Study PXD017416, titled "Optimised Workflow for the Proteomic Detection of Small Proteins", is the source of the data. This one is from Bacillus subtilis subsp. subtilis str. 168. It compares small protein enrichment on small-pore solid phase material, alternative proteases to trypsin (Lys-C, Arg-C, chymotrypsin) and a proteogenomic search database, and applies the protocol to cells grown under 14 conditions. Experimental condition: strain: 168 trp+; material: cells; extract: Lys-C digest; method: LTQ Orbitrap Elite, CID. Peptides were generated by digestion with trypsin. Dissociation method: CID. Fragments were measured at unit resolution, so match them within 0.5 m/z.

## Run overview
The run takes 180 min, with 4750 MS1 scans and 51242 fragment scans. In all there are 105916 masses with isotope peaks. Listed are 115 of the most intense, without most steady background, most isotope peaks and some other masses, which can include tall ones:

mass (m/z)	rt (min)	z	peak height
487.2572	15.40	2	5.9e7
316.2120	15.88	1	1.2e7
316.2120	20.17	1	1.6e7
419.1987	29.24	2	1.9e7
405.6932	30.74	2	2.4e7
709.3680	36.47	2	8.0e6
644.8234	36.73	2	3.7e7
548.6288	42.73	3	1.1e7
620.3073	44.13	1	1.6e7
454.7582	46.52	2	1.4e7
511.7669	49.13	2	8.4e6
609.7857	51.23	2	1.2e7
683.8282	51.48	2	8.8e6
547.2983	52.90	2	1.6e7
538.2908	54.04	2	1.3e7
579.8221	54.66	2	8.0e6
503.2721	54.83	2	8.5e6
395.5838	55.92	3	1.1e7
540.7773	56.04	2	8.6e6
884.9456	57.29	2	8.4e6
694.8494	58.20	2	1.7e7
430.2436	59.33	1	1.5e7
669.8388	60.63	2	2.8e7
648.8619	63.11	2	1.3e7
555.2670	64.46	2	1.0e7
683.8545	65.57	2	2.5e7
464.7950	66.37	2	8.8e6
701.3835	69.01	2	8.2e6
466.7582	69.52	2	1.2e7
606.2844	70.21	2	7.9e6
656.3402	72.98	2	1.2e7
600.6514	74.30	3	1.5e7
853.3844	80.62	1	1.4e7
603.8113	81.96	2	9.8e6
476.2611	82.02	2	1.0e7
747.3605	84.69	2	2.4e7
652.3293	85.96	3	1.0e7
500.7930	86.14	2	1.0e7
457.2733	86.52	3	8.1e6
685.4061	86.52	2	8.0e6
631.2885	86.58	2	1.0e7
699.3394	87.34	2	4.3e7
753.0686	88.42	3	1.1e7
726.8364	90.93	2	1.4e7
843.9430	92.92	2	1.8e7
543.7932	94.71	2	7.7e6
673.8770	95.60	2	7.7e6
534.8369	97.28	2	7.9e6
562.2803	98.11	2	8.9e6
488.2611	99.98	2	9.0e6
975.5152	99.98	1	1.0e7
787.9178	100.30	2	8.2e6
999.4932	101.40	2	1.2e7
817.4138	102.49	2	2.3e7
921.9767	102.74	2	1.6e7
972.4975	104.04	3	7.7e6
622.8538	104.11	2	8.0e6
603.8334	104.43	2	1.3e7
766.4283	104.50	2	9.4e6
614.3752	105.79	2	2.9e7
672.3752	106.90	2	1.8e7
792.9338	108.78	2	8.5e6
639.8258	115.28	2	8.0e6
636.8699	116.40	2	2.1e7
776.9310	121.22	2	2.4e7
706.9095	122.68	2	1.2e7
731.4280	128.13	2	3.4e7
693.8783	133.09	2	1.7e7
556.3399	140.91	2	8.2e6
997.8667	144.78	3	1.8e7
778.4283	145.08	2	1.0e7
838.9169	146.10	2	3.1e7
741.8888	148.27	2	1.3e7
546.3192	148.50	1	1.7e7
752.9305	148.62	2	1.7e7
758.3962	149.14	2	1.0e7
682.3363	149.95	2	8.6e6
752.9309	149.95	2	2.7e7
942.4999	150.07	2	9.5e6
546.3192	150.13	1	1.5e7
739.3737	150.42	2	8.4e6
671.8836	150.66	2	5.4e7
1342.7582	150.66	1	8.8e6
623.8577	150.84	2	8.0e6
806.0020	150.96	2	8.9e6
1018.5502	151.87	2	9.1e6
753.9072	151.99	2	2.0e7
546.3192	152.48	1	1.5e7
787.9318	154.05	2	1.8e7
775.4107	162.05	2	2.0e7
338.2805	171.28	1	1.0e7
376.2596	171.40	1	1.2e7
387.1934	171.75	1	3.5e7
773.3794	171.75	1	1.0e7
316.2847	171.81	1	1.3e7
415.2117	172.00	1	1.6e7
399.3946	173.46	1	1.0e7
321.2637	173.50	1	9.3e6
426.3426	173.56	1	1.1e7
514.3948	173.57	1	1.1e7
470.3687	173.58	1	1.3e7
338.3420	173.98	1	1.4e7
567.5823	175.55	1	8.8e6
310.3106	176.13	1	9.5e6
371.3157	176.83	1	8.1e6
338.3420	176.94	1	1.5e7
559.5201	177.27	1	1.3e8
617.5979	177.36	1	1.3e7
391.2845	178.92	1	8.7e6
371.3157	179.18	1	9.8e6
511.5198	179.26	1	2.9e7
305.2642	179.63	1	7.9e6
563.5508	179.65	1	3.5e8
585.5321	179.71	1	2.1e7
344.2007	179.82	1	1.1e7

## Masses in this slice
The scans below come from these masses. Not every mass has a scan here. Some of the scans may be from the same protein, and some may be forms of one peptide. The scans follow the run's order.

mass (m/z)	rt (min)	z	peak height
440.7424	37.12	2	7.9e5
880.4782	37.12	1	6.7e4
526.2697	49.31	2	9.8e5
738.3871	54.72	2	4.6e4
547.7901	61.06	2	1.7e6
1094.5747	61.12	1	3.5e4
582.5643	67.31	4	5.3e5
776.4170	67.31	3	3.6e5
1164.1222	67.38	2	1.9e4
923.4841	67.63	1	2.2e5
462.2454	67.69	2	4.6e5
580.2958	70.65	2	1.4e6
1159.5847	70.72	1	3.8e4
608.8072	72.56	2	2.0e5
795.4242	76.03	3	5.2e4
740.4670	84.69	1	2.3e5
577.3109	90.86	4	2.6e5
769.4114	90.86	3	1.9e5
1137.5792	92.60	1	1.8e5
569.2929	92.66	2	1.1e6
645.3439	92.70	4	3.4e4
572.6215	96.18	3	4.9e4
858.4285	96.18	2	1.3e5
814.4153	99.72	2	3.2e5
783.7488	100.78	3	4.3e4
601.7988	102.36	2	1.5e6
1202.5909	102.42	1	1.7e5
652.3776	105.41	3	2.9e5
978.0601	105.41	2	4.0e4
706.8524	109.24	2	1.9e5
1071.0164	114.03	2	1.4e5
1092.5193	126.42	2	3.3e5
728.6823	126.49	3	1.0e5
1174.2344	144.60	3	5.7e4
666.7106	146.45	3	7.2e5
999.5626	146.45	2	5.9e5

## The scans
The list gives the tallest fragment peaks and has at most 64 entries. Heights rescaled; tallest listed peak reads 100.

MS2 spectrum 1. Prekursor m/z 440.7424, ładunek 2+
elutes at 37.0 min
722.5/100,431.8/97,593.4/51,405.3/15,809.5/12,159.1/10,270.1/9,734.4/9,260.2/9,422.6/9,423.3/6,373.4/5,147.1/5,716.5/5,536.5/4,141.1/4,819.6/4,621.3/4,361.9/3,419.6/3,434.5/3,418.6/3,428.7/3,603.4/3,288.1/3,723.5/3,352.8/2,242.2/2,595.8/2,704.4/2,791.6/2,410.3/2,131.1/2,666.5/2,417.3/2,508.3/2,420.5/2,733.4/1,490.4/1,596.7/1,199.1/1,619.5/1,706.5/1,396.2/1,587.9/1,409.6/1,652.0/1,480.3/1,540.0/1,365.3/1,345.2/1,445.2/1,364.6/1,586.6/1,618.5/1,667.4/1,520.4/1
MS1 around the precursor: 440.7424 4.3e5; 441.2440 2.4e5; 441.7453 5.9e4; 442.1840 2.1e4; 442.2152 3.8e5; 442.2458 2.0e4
Assigned peaks:
147.1 → y1
373.4 → y3
536.5 → y4
593.4 → y5
722.5 → y6
361.9 → y6^2
809.5 → y7
405.3 → y7^2
159.1 → b2
288.1 → b3
621.3 → b6
734.4 → b7
242.2 → y2-18
704.4 → y6-18
791.6 → y7-18
141.1 → b2-18
270.1 → b3-18
603.4 → b6-18
716.5 → b7-18
131.1 → a2
260.2 → y2 or a3
431.8 → prec-18^2
723.5 → y6 M+1
Sequence: ASEGYILK, probability 0.99

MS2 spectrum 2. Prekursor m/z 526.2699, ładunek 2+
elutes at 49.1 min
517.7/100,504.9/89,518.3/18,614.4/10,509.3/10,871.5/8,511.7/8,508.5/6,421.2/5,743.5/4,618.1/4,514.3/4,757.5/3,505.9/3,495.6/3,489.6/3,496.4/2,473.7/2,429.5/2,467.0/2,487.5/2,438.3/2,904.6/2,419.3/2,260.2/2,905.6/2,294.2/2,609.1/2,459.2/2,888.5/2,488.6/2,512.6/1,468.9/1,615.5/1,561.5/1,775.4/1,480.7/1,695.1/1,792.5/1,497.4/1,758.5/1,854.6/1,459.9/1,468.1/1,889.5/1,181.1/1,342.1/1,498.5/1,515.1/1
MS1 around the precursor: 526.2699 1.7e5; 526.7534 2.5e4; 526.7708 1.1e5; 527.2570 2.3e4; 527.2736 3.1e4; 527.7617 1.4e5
Assigned peaks:
614.4 → y5
743.5 → y6
871.5 → y7
421.2 → b3-17
518.3 → b4-17
517.7 → prec-18^2
615.5 → y5 M+1
Sequence: [+43.0058]-HQEPAWLK, probability 0.90

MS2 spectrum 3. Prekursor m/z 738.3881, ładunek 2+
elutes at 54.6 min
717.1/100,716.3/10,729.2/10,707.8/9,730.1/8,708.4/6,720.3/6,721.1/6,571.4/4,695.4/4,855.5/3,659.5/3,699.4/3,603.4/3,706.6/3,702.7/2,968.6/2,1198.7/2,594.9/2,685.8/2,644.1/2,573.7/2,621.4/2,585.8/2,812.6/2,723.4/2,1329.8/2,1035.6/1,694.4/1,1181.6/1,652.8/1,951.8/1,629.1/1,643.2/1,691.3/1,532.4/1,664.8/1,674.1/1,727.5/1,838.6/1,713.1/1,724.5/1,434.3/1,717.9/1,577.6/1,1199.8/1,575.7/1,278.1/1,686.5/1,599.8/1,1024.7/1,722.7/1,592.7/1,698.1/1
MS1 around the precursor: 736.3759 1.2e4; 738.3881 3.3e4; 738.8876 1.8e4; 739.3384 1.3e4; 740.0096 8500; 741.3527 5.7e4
Assigned peaks:
571.4 → y5
855.5 → y7
968.6 → y8
594.9 → y10^2
659.5 → y11^2
1198.7 → b11
603.4 → b6-18
716.3 → b7-18
706.6 → a7
729.2 → prec-18^2
1199.8 → b11 M+1
Sequence: ASEGYILK[+43.0058]HGVMK, probability 0.80

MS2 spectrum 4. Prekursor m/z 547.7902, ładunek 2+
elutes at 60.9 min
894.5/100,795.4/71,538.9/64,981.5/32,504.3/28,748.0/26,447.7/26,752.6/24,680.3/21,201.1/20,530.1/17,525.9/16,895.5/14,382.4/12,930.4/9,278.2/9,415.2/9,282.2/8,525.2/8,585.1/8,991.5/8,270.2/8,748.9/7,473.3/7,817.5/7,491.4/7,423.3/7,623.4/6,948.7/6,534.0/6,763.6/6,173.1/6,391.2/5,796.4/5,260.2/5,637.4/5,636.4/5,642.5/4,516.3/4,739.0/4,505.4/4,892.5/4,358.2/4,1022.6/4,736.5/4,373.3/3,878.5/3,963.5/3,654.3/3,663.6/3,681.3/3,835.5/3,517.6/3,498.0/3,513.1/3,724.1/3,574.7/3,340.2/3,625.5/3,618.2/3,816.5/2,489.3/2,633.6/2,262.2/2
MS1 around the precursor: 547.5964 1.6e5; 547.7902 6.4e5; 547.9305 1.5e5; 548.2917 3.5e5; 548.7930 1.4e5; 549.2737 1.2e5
Assigned peaks:
260.2 → y2
423.3 → y3
680.3 → y5
795.4 → y6
894.5 → y7
447.7 → y7^2
981.5 → y8
201.1 → b2
415.2 → b4
835.5 → b7
963.5 → y8-18
282.2 → b3-18
525.2 → b5-18
654.3 → b6-18
930.4 → b8-18
173.1 → a2
538.9 → prec-18^2
681.3 → y5 M+1
796.4 → y6 M+1
895.5 → y7 M+1
Sequence: LSVDQEYLK, probability 0.99

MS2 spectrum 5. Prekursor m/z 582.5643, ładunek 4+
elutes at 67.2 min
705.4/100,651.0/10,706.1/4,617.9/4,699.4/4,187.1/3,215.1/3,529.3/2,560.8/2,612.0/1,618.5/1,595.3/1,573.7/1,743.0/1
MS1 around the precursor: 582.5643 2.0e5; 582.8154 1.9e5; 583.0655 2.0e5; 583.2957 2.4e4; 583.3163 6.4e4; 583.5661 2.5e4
Assigned peaks:
617.9 → y16^3
651.0 → y17^3
705.4 → y18^3
215.1 → b2
699.4 → y6-18
187.1 → a2
Sequence: TLYVQRDQTPAHLSLSQELK, probability 0.90

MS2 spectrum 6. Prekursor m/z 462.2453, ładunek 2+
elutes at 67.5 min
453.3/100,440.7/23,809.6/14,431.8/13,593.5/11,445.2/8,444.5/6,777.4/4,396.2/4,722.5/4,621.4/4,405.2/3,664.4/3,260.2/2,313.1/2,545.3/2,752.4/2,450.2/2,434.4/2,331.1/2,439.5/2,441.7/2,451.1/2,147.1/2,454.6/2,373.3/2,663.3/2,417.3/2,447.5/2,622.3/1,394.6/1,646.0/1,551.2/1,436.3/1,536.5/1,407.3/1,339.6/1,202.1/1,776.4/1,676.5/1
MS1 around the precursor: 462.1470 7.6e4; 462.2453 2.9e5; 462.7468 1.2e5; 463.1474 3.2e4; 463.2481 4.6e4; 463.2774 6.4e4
Compared with scan 1, the neutral mass is about 43.01 Da heavier. Recurring here: that scan's y5, y6, y7 and y7^2. Shifted by that mass: scan 1's b6 to 664.4, b7 to 777.4.
Assigned peaks:
260.2 → y2
593.5 → y5
722.5 → y6
809.6 → y7
405.2 → y7^2
664.4 → b6
777.4 → b7
313.1 → b3-18
453.3 → prec-18^2
Sequence: [+43.0058]-ASEGYILK, probability 0.85

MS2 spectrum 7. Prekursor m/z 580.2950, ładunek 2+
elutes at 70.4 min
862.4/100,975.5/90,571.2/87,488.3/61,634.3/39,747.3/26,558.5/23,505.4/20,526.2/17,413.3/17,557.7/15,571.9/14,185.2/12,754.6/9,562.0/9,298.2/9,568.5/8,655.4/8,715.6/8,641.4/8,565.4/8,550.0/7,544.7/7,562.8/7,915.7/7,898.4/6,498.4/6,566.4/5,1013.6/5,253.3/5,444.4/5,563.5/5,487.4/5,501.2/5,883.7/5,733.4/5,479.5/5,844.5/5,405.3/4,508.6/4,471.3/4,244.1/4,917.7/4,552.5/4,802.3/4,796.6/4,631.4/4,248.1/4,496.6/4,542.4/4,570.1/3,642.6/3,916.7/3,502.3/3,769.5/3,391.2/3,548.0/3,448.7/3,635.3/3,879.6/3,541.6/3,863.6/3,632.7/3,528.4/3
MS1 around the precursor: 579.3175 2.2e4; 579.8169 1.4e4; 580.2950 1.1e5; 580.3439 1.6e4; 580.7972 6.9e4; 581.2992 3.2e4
Assigned peaks:
391.2 → y3
505.4 → y4
634.3 → y5
747.3 → y6
862.4 → y7
975.5 → y8
488.3 → y8^2
185.2 → b2
298.2 → b3
413.3 → b4
526.2 → b5
655.4 → b6
769.5 → b7
898.4 → b8
1013.6 → b9
244.1 → y2-18
498.4 → a5
571.2 → prec-18^2
635.3 → y5 M+1
863.6 → y7 M+1
Sequence: ALIDIENEDK, probability 0.99

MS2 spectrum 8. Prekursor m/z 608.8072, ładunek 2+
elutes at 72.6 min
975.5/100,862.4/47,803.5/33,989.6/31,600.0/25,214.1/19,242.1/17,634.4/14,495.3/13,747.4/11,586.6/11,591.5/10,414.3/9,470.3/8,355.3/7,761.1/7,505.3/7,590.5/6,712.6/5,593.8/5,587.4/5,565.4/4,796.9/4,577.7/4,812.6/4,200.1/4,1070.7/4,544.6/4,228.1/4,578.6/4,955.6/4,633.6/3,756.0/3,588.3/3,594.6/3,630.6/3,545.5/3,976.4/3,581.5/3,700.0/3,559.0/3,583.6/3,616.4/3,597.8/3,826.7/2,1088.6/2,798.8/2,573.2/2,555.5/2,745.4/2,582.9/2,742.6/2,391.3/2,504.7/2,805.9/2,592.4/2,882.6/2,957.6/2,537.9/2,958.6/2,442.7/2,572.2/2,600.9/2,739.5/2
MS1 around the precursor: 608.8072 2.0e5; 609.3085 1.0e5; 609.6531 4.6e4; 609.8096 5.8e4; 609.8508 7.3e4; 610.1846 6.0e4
Compared with scan 7, this peptide measures about 57.02 Da heavier. The peaks in common include that scan's y3, y4, y5, y6, y7 and y8. Shifted by that mass: that scan's b2 to 242.1, b3 to 355.3, b4 to 470.3, b6 to 712.6, b8 to 955.6.
Assigned peaks:
391.3 → y3
505.3 → y4
634.4 → y5
747.4 → y6
862.4 → y7
975.5 → y8
1088.6 → y9
242.1 → b2
355.3 → b3
470.3 → b4
712.6 → b6
955.6 → b8
616.4 → y5-18
957.6 → y8-18
565.4 → b5-18
214.1 → a2
600.0 → prec-18^2
976.4 → y8 M+1
Sequence: [+57.0215]-ALIDIENEDK, probability 0.70

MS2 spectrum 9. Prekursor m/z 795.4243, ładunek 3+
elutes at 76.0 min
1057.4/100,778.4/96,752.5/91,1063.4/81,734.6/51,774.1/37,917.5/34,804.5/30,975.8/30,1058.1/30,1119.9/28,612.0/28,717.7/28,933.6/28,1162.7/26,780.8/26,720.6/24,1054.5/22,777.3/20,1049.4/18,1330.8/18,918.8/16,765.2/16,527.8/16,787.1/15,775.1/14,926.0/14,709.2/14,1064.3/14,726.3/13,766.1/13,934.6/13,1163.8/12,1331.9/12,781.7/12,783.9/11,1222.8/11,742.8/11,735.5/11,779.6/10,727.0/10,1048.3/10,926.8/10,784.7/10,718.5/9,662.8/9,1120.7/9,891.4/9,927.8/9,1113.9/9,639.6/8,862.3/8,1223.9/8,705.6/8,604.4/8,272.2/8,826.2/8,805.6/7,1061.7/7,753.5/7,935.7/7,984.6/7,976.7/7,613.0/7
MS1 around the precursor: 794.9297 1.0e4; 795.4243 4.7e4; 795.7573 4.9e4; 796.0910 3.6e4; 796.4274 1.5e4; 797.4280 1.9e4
Assigned peaks:
604.4 → y5
804.5 → y7
917.5 → y8
1222.8 → y11
612.0 → y11^2
662.8 → y12^2
783.9 → y14^2
862.3 → y15^2
975.8 → y17^2
1057.4 → y18^2
1113.9 → y19^2
272.2 → b2
933.6 → b7
1061.7 → b8
1162.7 → b9
1330.8 → b11
734.6 → b12^2
891.4 → b15^2
1063.4 → b18^2
709.2 → b18^3
1119.9 → b19^2
1048.3 → y18-18^2
527.8 → y9^2 or b13^3
717.7 → y6 or y13-18^2
805.6 → y7 M+1
1163.8 → b9 M+1
1223.9 → y11 M+1
1331.9 → b11 M+1
Sequence: [+57.0215]-TLYVQRDQTPAHLSLSQELK, probability 0.80

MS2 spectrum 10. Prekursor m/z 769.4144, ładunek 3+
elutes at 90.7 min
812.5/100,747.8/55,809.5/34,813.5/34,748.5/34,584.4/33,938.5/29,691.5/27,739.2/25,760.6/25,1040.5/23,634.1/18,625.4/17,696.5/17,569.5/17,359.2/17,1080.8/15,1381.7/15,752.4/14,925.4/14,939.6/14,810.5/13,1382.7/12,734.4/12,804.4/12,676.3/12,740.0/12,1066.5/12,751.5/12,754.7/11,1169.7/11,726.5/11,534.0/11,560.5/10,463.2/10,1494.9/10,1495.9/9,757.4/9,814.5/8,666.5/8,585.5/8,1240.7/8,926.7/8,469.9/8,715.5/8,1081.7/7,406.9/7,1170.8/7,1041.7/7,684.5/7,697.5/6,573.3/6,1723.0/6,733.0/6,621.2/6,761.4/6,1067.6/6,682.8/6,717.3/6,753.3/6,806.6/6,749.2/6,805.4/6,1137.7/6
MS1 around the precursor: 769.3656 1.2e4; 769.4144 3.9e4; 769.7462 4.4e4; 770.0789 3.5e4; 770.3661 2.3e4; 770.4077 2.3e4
Assigned peaks:
359.2 → y3
584.4 → y5
715.5 → y6
812.5 → y7
406.9 → y7^2
925.4 → y8
463.2 → y8^2
1040.5 → y9
1169.7 → y10
1240.7 → y11
625.4 → b5
696.5 → b6
809.5 → b7
938.5 → b8
469.9 → b8^2
1066.5 → b9
534.0 → b9^2
1137.7 → b10
569.5 → b10^2
634.1 → b11^2
1381.7 → b12
691.5 → b12^2
1494.9 → b13
747.8 → b13^2
1723.0 → b15
1080.8 → b19^2
560.5 → b10-18^2
810.5 → b7 M+1
813.5 → y7 M+1
939.6 → b8 M+1
1041.7 → y9 M+1
1067.6 → b9 M+1
1170.8 → y10 M+1
1382.7 → b12 M+1
1495.9 → b13 M+1
Sequence: NLRLQALEQAEDLPMPKPDK, probability 0.99

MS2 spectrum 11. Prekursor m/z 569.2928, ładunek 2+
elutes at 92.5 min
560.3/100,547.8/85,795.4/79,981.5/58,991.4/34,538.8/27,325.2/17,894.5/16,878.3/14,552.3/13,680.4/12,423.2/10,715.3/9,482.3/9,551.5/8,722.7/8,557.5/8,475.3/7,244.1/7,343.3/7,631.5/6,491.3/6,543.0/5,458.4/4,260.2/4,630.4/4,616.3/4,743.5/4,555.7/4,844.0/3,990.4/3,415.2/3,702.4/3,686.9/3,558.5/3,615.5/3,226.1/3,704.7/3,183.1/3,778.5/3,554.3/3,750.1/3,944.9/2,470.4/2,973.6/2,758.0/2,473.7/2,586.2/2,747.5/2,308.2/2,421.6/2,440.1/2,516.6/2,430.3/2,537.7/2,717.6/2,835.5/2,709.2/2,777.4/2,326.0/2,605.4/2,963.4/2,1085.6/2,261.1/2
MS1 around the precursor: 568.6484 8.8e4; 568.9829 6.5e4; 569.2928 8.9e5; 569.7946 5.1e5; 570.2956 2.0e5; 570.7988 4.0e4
Against scan 4, the neutral mass is about 43.01 Da heavier. Shared peaks include scan 4's y2, y3, y5, y6, y7 and y8. Shifted by that mass: that scan's b2 to 244.1, b4 to 458.4, b7 to 878.3.
Assigned peaks:
260.2 → y2
423.2 → y3
552.3 → y4
680.4 → y5
795.4 → y6
894.5 → y7
981.5 → y8
491.3 → y8^2
244.1 → b2
343.3 → b3
458.4 → b4
715.3 → b6
878.3 → b7
991.4 → b8
777.4 → y6-18
482.3 → y8-18^2
226.1 → b2-18
325.2 → b3-18
973.6 → b8-18
430.3 → a4
560.3 → prec-18^2
Sequence: [+43.0058]-LSVDQEYLK, probability 0.85

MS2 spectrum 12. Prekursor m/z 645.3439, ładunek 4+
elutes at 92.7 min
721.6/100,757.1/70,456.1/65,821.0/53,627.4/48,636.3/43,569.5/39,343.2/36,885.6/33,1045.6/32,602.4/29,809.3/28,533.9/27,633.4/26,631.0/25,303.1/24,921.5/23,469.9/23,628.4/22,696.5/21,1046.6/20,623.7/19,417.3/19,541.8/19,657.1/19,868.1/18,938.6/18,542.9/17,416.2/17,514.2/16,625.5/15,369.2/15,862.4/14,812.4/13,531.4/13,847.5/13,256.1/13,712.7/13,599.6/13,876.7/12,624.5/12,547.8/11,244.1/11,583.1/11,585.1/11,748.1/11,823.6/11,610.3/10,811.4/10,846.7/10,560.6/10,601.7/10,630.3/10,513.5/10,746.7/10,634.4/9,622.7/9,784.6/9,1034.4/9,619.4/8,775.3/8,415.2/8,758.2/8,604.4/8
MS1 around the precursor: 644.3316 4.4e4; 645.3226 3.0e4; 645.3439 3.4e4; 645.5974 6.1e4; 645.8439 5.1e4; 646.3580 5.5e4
Relative to scan 10, this peptide measures about 272.13 Da heavier. Recurring here: that scan's b6, b8, b8^2 and b10^2. Moved by the same mass, divided by the ion's charge: that scan's y8^2 to 599.6 (y10^2 here).
Assigned peaks:
599.6 → y10^2
657.1 → y11^2
721.6 → y12^2
757.1 → y13^2
821.0 → y14^2
885.6 → y15^2
696.5 → b6
938.6 → b8
469.9 → b8^2
569.5 → b10^2
748.1 → b13^2 or y13-18^2
Sequence: NLRLQALEQAEDLPMPK[+43.0058]PDKTK, probability 0.55; alternatively NLRLQALEQAEDLPMPKPDK[+43.0058]TK, probability 0.25
Too few site-determining ions to place the modification firmly.

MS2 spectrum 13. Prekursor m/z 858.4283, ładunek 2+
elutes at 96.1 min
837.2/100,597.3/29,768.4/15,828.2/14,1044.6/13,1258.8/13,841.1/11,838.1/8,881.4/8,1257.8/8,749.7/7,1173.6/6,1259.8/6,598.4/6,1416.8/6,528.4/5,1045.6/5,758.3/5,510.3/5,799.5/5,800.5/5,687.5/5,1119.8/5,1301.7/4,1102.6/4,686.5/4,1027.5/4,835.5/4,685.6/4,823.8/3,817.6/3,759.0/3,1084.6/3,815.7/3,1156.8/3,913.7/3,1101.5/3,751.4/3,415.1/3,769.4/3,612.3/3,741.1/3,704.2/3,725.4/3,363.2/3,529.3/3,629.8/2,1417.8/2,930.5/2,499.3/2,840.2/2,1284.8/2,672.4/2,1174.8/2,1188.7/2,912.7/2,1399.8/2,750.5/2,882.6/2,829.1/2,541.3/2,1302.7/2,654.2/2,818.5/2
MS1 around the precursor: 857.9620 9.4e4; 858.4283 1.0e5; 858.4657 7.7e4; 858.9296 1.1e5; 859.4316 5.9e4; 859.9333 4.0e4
Relative to scan 4, the neutral mass is about 621.28 Da heavier. Recurring here: scan 4's b7. Moved by the same mass: that scan's y2 to 881.4 (y7 here), y3 to 1044.6 (y8 here), y5 to 1301.7 (y10 here), y6 to 1416.8 (y11 here).
Assigned peaks:
363.2 → y3
510.3 → y4
597.3 → y5
768.4 → y6
881.4 → y7
1044.6 → y8
1173.6 → y9
1301.7 → y10
1416.8 → y11
672.4 → b6
835.5 → b7
750.5 → y6-18
751.4 → y6-17
1027.5 → y8-17
654.2 → b6-18
930.5 → b8-18
1101.5 → b9-18
1102.6 → b9-17
1188.7 → b10-18
598.4 → y5 M+1
769.4 → y6 M+1
882.6 → y7 M+1
1045.6 → y8 M+1
1174.8 → y9 M+1
1302.7 → y10 M+1
1417.8 → y11 M+1
Sequence: LSVDQEYLK[+43.0058]SFSEK, probability 0.90

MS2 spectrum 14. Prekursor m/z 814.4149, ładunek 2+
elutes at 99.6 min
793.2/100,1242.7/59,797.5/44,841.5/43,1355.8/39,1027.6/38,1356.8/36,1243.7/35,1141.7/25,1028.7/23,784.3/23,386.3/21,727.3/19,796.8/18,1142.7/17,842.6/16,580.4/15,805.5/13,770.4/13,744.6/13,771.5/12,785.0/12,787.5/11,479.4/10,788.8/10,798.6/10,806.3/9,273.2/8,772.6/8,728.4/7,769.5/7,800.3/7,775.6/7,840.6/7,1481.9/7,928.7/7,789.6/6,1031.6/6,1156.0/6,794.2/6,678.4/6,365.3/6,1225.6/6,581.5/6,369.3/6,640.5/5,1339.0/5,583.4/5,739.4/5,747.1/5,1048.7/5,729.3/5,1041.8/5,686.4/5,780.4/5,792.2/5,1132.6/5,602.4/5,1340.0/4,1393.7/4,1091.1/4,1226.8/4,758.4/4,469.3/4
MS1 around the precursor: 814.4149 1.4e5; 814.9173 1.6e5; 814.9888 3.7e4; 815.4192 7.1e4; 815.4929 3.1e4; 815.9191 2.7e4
Assigned peaks:
365.3 → y3
479.4 → y4
580.4 → y5
727.3 → y6
841.5 → y7
1027.6 → y8
1141.7 → y9
1242.7 → y10
1355.8 → y11
678.4 → y11^2
273.2 → b2
386.3 → b3
787.5 → b6
1048.7 → b8
1481.9 → b12
1225.6 → y10-17
369.3 → b3-17
469.3 → b4-18
583.4 → b5-18
769.5 → b6-18
770.4 → b6-17
1031.6 → b8-17
1132.6 → b9-17
1393.7 → b11-17
805.5 → prec-18^2
581.5 → y5 M+1
728.4 → y6 M+1
842.6 → y7 M+1
1028.7 → y8 M+1
1142.7 → y9 M+1
1226.8 → y10-17 M+1
1243.7 → y10 M+1
1356.8 → y11 M+1
Sequence: TK[+43.0058]ITNWNFTNFAK, probability 0.75; alternatively [+43.0058]-TKITNWNFTNFAK, probability 0.15
Too few site-determining ions to place the modification firmly.

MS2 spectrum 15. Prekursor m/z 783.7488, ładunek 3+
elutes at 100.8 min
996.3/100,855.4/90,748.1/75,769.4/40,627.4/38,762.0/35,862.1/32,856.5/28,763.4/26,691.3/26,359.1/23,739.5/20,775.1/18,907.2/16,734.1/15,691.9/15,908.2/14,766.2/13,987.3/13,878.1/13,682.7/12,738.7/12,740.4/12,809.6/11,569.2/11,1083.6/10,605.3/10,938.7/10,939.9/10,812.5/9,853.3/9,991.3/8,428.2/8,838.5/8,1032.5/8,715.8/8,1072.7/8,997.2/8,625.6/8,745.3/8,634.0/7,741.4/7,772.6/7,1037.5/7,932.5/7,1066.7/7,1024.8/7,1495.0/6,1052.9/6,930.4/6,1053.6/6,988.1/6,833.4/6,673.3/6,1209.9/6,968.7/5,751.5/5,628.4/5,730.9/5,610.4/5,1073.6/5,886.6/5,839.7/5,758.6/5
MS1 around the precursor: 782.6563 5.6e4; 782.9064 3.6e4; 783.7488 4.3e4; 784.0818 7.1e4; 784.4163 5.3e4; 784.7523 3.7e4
Against scan 10, the neutral mass is about 43.00 Da heavier. Recurring here: that scan's b7, b8, b9, b10^2, b12^2, b13, b13^2 and y3. Shifted by that mass, divided by the ion's charge: scan 10's y5 to 627.4, y6 to 758.6, y7 to 855.4, y7^2 to 428.2, y8 to 968.7.
Assigned peaks:
359.1 → y3
627.4 → y5
758.6 → y6
855.4 → y7
428.2 → y7^2
968.7 → y8
1083.6 → y9
809.6 → b7
938.7 → b8
1066.7 → b9
569.2 → b10^2
691.3 → b12^2
1495.0 → b13
748.1 → b13^2
862.1 → b15^2
996.3 → b17^2
610.4 → y5-17
838.5 → y7-17
762.0 → y13-18^2
628.4 → y5 M+1
839.7 → y7-17 M+1
856.5 → y7 M+1
Sequence: NLRLQALEQAEDLPMPK[+43.0058]PDK, probability 0.90

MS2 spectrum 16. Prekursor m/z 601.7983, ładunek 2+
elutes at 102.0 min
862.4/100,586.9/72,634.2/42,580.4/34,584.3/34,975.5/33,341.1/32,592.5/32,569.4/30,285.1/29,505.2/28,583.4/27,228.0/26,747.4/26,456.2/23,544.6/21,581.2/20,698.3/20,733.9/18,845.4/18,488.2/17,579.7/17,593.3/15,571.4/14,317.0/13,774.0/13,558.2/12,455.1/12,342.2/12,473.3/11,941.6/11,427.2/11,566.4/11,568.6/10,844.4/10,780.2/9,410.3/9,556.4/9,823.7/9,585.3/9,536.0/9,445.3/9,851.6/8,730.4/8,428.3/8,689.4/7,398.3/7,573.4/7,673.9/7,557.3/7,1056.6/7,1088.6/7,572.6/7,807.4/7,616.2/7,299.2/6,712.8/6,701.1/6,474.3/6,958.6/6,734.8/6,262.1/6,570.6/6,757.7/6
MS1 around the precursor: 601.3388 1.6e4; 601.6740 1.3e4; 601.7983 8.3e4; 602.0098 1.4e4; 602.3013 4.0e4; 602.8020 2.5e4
Against scan 7, the neutral mass is about 43.01 Da heavier. The peaks in common include that scan's y4, y5, y6, y7 and y8. Shifted by that mass: that scan's b2 to 228.0, b3 to 341.1, b4 to 456.2, b5 to 569.4, b6 to 698.3.
Assigned peaks:
262.1 → y2
505.2 → y4
634.2 → y5
747.4 → y6
862.4 → y7
975.5 → y8
1088.6 → y9
228.0 → b2
341.1 → b3
456.2 → b4
569.4 → b5
698.3 → b6
941.6 → b8
1056.6 → b9
616.2 → y5-18
730.4 → y6-17
844.4 → y7-18
845.4 → y7-17
488.2 → y4-17 or y8^2
592.5 → prec-18^2
Sequence: [+43.0058]-ALIDIENEDK, probability 0.90

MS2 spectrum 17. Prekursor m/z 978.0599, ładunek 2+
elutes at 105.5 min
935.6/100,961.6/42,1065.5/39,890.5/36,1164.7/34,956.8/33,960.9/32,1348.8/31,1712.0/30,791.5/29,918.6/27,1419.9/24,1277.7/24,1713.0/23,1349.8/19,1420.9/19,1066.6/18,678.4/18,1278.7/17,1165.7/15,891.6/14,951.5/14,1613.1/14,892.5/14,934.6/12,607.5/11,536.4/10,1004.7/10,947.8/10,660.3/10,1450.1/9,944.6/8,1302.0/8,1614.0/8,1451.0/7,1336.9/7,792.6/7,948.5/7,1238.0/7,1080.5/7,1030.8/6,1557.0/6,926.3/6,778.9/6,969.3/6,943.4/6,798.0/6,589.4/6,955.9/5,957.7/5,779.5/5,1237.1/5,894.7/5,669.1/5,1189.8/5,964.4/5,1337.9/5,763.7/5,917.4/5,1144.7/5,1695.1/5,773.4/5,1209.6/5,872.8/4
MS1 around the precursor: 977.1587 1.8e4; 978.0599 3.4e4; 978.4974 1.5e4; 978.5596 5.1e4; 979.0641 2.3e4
Assigned peaks:
894.7 → y8
951.5 → y9
1065.5 → y10
1164.7 → y11
1277.7 → y12
1348.8 → y13
1419.9 → y14
1557.0 → y15
778.9 → y15^2
536.4 → b5
607.5 → b6
678.4 → b7
791.5 → b8
890.5 → b9
1004.7 → b10
1189.8 → b13
1336.9 → b14
1712.0 → b17
589.4 → b6-18
660.3 → b7-18
773.4 → b8-18
1695.1 → b17-17
763.7 → a8
969.3 → prec-18^2
792.6 → b8 M+1
891.6 → b9 M+1
1066.6 → y10 M+1
1165.7 → y11 M+1
1278.7 → y12 M+1
1337.9 → b14 M+1
1349.8 → y13 M+1
1420.9 → y14 M+1
1713.0 → b17 M+1
Sequence: LTALHAALVNGGAFLYVPK, probability 0.99

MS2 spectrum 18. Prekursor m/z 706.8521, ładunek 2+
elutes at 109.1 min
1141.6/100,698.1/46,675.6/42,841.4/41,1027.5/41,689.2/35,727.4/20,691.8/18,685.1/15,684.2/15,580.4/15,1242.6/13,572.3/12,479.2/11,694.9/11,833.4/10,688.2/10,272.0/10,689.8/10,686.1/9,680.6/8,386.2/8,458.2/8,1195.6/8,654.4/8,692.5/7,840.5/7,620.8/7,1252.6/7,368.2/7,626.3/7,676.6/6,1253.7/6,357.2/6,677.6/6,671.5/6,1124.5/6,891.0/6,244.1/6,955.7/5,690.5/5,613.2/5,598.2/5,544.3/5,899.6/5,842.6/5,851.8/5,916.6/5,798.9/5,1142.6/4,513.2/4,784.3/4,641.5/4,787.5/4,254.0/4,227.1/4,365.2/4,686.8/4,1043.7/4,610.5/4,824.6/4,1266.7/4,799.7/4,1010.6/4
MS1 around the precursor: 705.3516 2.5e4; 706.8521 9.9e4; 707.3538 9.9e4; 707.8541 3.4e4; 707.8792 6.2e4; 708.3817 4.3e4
Assigned peaks:
365.2 → y3
479.2 → y4
580.4 → y5
727.4 → y6
841.4 → y7
1027.5 → y8
1141.6 → y9
1242.6 → y10
272.0 → b2
386.2 → b3
572.3 → b4
833.4 → b6
1195.6 → b9
1266.7 → b10
1010.6 → y8-17
1124.5 → y9-17
368.2 → b3-18
916.6 → b7-18
244.1 → a2
544.3 → a4
698.1 → prec-18^2
842.6 → y7 M+1
1142.6 → y9 M+1
Sequence: [+57.0215]-ITNWNFTNFAK, probability 0.85

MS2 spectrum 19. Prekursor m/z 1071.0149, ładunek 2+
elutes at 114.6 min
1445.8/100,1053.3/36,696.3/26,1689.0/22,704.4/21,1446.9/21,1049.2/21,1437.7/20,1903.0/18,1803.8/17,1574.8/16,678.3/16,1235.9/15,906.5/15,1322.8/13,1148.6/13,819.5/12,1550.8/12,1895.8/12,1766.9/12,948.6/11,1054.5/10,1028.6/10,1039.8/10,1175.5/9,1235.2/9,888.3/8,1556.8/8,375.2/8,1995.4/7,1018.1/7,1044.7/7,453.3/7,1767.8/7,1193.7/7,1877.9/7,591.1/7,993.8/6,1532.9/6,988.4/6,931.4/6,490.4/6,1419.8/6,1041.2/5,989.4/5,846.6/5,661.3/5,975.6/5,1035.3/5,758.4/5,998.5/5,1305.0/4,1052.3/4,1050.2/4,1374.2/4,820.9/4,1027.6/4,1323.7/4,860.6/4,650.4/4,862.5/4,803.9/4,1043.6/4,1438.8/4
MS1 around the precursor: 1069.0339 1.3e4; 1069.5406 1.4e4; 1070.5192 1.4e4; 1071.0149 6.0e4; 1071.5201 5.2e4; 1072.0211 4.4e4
Assigned peaks:
375.2 → y3
490.4 → y4
704.4 → y6
819.5 → y7
948.6 → y8
1148.6 → y10
1445.8 → y13
1574.8 → y14
1689.0 → y15
1803.8 → y16
1903.0 → y17
453.3 → b4
696.3 → b6
906.5 → b8
1193.7 → b11
1322.8 → b12
1437.7 → b13
1550.8 → b14
1766.9 → b16
1895.8 → b17
1043.6 → y9-18
1556.8 → y14-18
678.3 → b6-18
975.6 → b9-18
1175.5 → b11-18
1419.8 → b13-18
1532.9 → b14-18
1877.9 → b17-18
1323.7 → b12 M+1
1438.8 → b13 M+1
1446.9 → y13 M+1
1767.8 → b16 M+1
Sequence: HTVDNEPLSSLEDLTDEVK, probability 0.99

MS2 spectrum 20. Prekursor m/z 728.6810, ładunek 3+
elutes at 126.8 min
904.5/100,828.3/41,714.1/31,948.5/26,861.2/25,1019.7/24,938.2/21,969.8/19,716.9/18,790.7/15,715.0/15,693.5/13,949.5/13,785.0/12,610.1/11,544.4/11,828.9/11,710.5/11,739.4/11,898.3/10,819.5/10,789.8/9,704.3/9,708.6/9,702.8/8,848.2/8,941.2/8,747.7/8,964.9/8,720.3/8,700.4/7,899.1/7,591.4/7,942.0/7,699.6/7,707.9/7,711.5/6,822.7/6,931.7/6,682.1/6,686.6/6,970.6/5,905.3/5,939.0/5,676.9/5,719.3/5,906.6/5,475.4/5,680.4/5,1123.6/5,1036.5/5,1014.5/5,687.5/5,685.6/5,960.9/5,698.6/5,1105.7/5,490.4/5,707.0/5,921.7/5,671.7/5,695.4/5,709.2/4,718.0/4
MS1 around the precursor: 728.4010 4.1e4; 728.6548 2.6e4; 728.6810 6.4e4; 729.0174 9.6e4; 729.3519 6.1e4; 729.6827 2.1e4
Compared with scan 19, this peptide measures about 43.01 Da heavier. Recurring here: that scan's y4, y7 and y8. Shifted by that mass: scan 19's b6 to 739.4.
Assigned peaks:
490.4 → y4
591.4 → y5
819.5 → y7
948.5 → y8
739.4 → b6
1036.5 → b9
1123.6 → b10
969.8 → b17^2
1019.7 → b18^2
610.1 → b11-18^2 or y11-17^2
Sequence: [+43.0058]-HTVDNEPLSSLEDLTDEVK, probability 0.85

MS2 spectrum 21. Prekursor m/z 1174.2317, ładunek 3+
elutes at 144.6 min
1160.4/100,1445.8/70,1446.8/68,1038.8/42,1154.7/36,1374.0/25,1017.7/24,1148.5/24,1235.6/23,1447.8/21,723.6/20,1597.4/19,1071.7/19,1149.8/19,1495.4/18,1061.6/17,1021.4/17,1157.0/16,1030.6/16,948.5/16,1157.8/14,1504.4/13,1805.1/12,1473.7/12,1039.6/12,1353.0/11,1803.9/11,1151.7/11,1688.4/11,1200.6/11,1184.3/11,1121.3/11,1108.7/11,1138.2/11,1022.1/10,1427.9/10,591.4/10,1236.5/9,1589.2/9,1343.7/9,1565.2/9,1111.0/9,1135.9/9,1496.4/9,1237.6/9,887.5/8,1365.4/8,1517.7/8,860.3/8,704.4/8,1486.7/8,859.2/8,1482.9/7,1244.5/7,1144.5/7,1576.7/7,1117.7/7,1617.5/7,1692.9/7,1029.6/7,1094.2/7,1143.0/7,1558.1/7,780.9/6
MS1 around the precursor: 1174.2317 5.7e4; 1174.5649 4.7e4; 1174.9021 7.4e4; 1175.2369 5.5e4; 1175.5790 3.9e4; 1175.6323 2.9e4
Assigned peaks:
591.4 → y5
704.4 → y6
948.5 → y8
1061.6 → y9
1148.5 → y10
1235.6 → y11
1445.8 → y13
723.6 → y13^2
1803.9 → y16
1157.0 → y20^2
1517.7 → b12
1038.8 → b17^2
1029.6 → b17-18^2
1236.5 → y11 M+1
1805.1 → y16 M+1
Sequence: ITNWNFTNFAK[+43.0058]HTVDNEPLSSLEDLTDEVK, probability 0.35

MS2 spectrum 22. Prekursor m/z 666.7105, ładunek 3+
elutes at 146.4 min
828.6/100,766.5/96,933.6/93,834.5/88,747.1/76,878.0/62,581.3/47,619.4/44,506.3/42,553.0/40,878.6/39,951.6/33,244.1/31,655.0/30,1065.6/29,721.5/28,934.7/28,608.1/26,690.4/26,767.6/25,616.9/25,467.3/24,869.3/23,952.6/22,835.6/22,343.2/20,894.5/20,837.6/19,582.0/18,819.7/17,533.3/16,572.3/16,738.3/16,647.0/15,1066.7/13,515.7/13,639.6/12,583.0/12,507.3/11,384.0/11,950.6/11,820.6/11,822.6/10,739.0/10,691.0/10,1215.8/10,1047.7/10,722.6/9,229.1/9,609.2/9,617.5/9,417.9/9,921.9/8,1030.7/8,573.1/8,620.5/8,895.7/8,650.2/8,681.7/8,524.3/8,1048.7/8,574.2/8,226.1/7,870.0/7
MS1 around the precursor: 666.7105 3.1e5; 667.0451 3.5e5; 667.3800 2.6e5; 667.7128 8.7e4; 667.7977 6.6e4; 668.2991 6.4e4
Against scan 17, the neutral mass is about 43.00 Da heavier. The peaks in common include that scan's y8, y9 and y10. Moved by the same mass: that scan's b6 to 650.2, b7 to 721.5, b8 to 834.5, b9 to 933.6, b10 to 1047.7.
Assigned peaks:
244.1 → y2
343.2 → y3
506.3 → y4
619.4 → y5
766.5 → y6
384.0 → y6^2
837.6 → y7
894.5 → y8
951.6 → y9
1065.6 → y10
533.3 → y10^2
639.6 → y12^2
921.9 → y18^2
650.2 → b6
721.5 → b7
834.5 → b8
417.9 → b8^2
933.6 → b9
467.3 → b9^2
1047.7 → b10
553.0 → b11^2
616.9 → b13^2
690.4 → b14^2
747.1 → b15^2
828.6 → b16^2
878.0 → b17^2
226.1 → y2-18
572.3 → b12-18^2
681.7 → b14-18^2
819.7 → b16-18^2
581.3 → b12^2 or y17^3
507.3 → y4 M+1
620.5 → y5 M+1
722.6 → b7 M+1
767.6 → y6 M+1
895.7 → y8 M+1
934.7 → b9 M+1
952.6 → y9 M+1
1048.7 → b10 M+1
1066.7 → y10 M+1
Sequence: [+43.0058]-LTALHAALVNGGAFLYVPK, probability 0.70

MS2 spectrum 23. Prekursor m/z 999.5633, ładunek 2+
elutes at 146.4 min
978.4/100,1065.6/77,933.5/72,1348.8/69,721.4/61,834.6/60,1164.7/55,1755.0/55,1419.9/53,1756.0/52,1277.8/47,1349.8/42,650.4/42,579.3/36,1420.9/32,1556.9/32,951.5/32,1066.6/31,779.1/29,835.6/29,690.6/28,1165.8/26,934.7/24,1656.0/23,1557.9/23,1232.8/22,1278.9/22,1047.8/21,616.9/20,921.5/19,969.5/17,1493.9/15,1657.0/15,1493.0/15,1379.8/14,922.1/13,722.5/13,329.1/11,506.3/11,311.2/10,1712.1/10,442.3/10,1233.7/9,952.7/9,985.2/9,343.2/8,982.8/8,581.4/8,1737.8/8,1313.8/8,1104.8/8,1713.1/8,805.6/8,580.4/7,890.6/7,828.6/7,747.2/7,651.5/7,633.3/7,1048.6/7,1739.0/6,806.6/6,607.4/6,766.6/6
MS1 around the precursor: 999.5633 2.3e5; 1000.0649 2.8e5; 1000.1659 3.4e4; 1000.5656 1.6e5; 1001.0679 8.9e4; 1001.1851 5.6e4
Against scan 17, this peptide measures about 43.01 Da heavier. The peaks in common include that scan's y9, y10, y11, y12, y13, y14, y15 and y15^2. Shifted by that mass: scan 17's b5 to 579.3, b6 to 650.4, b7 to 721.4, b8 to 834.6, b9 to 933.5.
Assigned peaks:
343.2 → y3
506.3 → y4
766.6 → y6
951.5 → y9
1065.6 → y10
1164.7 → y11
1277.8 → y12
1348.8 → y13
1419.9 → y14
1556.9 → y15
779.1 → y15^2
921.5 → y18^2
329.1 → b3
442.3 → b4
579.3 → b5
650.4 → b6
721.4 → b7
834.6 → b8
933.5 → b9
1104.8 → b11
581.4 → b12^2
1232.8 → b13
616.9 → b13^2
1379.8 → b14
690.6 → b14^2
1493.0 → b15
747.2 → b15^2
1656.0 → b16
828.6 → b16^2
1755.0 → b17
311.2 → b3-18
633.3 → b6-17
580.4 → b5 M+1
651.5 → b6 M+1
722.5 → b7 M+1
934.7 → b9 M+1
952.7 → y9 M+1
1066.6 → y10 M+1
1165.8 → y11 M+1
1233.7 → b13 M+1
1278.9 → y12 M+1
1349.8 → y13 M+1
1420.9 → y14 M+1
1493.9 → b15 M+1
1557.9 → y15 M+1
1657.0 → b16 M+1
1756.0 → b17 M+1
Sequence: [+43.0058]-LTALHAALVNGGAFLYVPK, probability 0.80

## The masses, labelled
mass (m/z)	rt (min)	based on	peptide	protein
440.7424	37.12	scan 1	ASEGYILK	sufD
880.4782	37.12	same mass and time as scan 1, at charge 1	ASEGYILK	sufD
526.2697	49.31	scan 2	[+43.0058]-HQEPAWLK	sufD
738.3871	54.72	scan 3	ASEGYILK[+43.0058]HGVMK (uncertain)	sufD, if the peptide is right
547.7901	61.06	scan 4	LSVDQEYLK	sufD
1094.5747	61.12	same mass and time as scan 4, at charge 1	LSVDQEYLK	sufD
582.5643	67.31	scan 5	TLYVQRDQTPAHLSLSQELK	sufD
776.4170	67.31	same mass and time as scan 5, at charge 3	TLYVQRDQTPAHLSLSQELK	sufD
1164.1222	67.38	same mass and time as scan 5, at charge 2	TLYVQRDQTPAHLSLSQELK	sufD
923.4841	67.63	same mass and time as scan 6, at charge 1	[+43.0058]-ASEGYILK	sufD
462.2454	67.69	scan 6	[+43.0058]-ASEGYILK	sufD
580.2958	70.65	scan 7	ALIDIENEDK	sufD
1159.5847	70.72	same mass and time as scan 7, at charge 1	ALIDIENEDK	sufD
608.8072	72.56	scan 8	[+57.0215]-ALIDIENEDK (uncertain)	sufD, if the peptide is right
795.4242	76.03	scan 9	[+57.0215]-TLYVQRDQTPAHLSLSQELK (uncertain)	sufD, if the peptide is right
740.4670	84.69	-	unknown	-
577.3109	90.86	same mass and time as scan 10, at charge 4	NLRLQALEQAEDLPMPKPDK	sufD
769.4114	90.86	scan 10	NLRLQALEQAEDLPMPKPDK	sufD
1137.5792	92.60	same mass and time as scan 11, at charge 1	[+43.0058]-LSVDQEYLK	sufD
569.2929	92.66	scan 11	[+43.0058]-LSVDQEYLK	sufD
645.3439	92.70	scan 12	NLRLQALEQAEDLPMPK[+43.0058]PDKTK (uncertain)	sufD, if the peptide is right
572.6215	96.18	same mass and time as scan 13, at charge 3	LSVDQEYLK[+43.0058]SFSEK	sufD
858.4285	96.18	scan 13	LSVDQEYLK[+43.0058]SFSEK	sufD
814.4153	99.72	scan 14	TK[+43.0058]ITNWNFTNFAK (site uncertain)	sufD
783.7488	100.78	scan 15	NLRLQALEQAEDLPMPK[+43.0058]PDK	sufD
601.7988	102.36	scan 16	[+43.0058]-ALIDIENEDK	sufD
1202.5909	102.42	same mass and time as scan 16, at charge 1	[+43.0058]-ALIDIENEDK	sufD
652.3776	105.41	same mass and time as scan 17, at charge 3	LTALHAALVNGGAFLYVPK	sufD
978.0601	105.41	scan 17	LTALHAALVNGGAFLYVPK	sufD
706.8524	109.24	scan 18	[+57.0215]-ITNWNFTNFAK	sufD
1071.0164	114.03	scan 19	HTVDNEPLSSLEDLTDEVK	sufD
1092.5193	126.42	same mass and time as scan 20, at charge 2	[+43.0058]-HTVDNEPLSSLEDLTDEVK	sufD
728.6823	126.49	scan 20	[+43.0058]-HTVDNEPLSSLEDLTDEVK	sufD
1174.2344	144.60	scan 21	ITNWNFTNFAK[+43.0058]HTVDNEPLSSLEDLTDEVK (only a guess)	sufD, if the peptide is right
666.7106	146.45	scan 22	[+43.0058]-LTALHAALVNGGAFLYVPK (uncertain)	sufD, if the peptide is right
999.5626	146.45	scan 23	[+43.0058]-LTALHAALVNGGAFLYVPK (uncertain)	sufD, if the peptide is right

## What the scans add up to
- Scans 1, 2, 4, 5, 6, 7, 10, 11, 13, 14, 15, 16, 17, 18, 19 and 20: 11 peptides of Iron-sulfur cluster assembly protein SufD (sufD, O32165). These scans cover residues 7-110, 146-164 and 312-319 of its 437 residues. Scans 3, 8, 9, 12, 21, 22 and 23 may belong here too.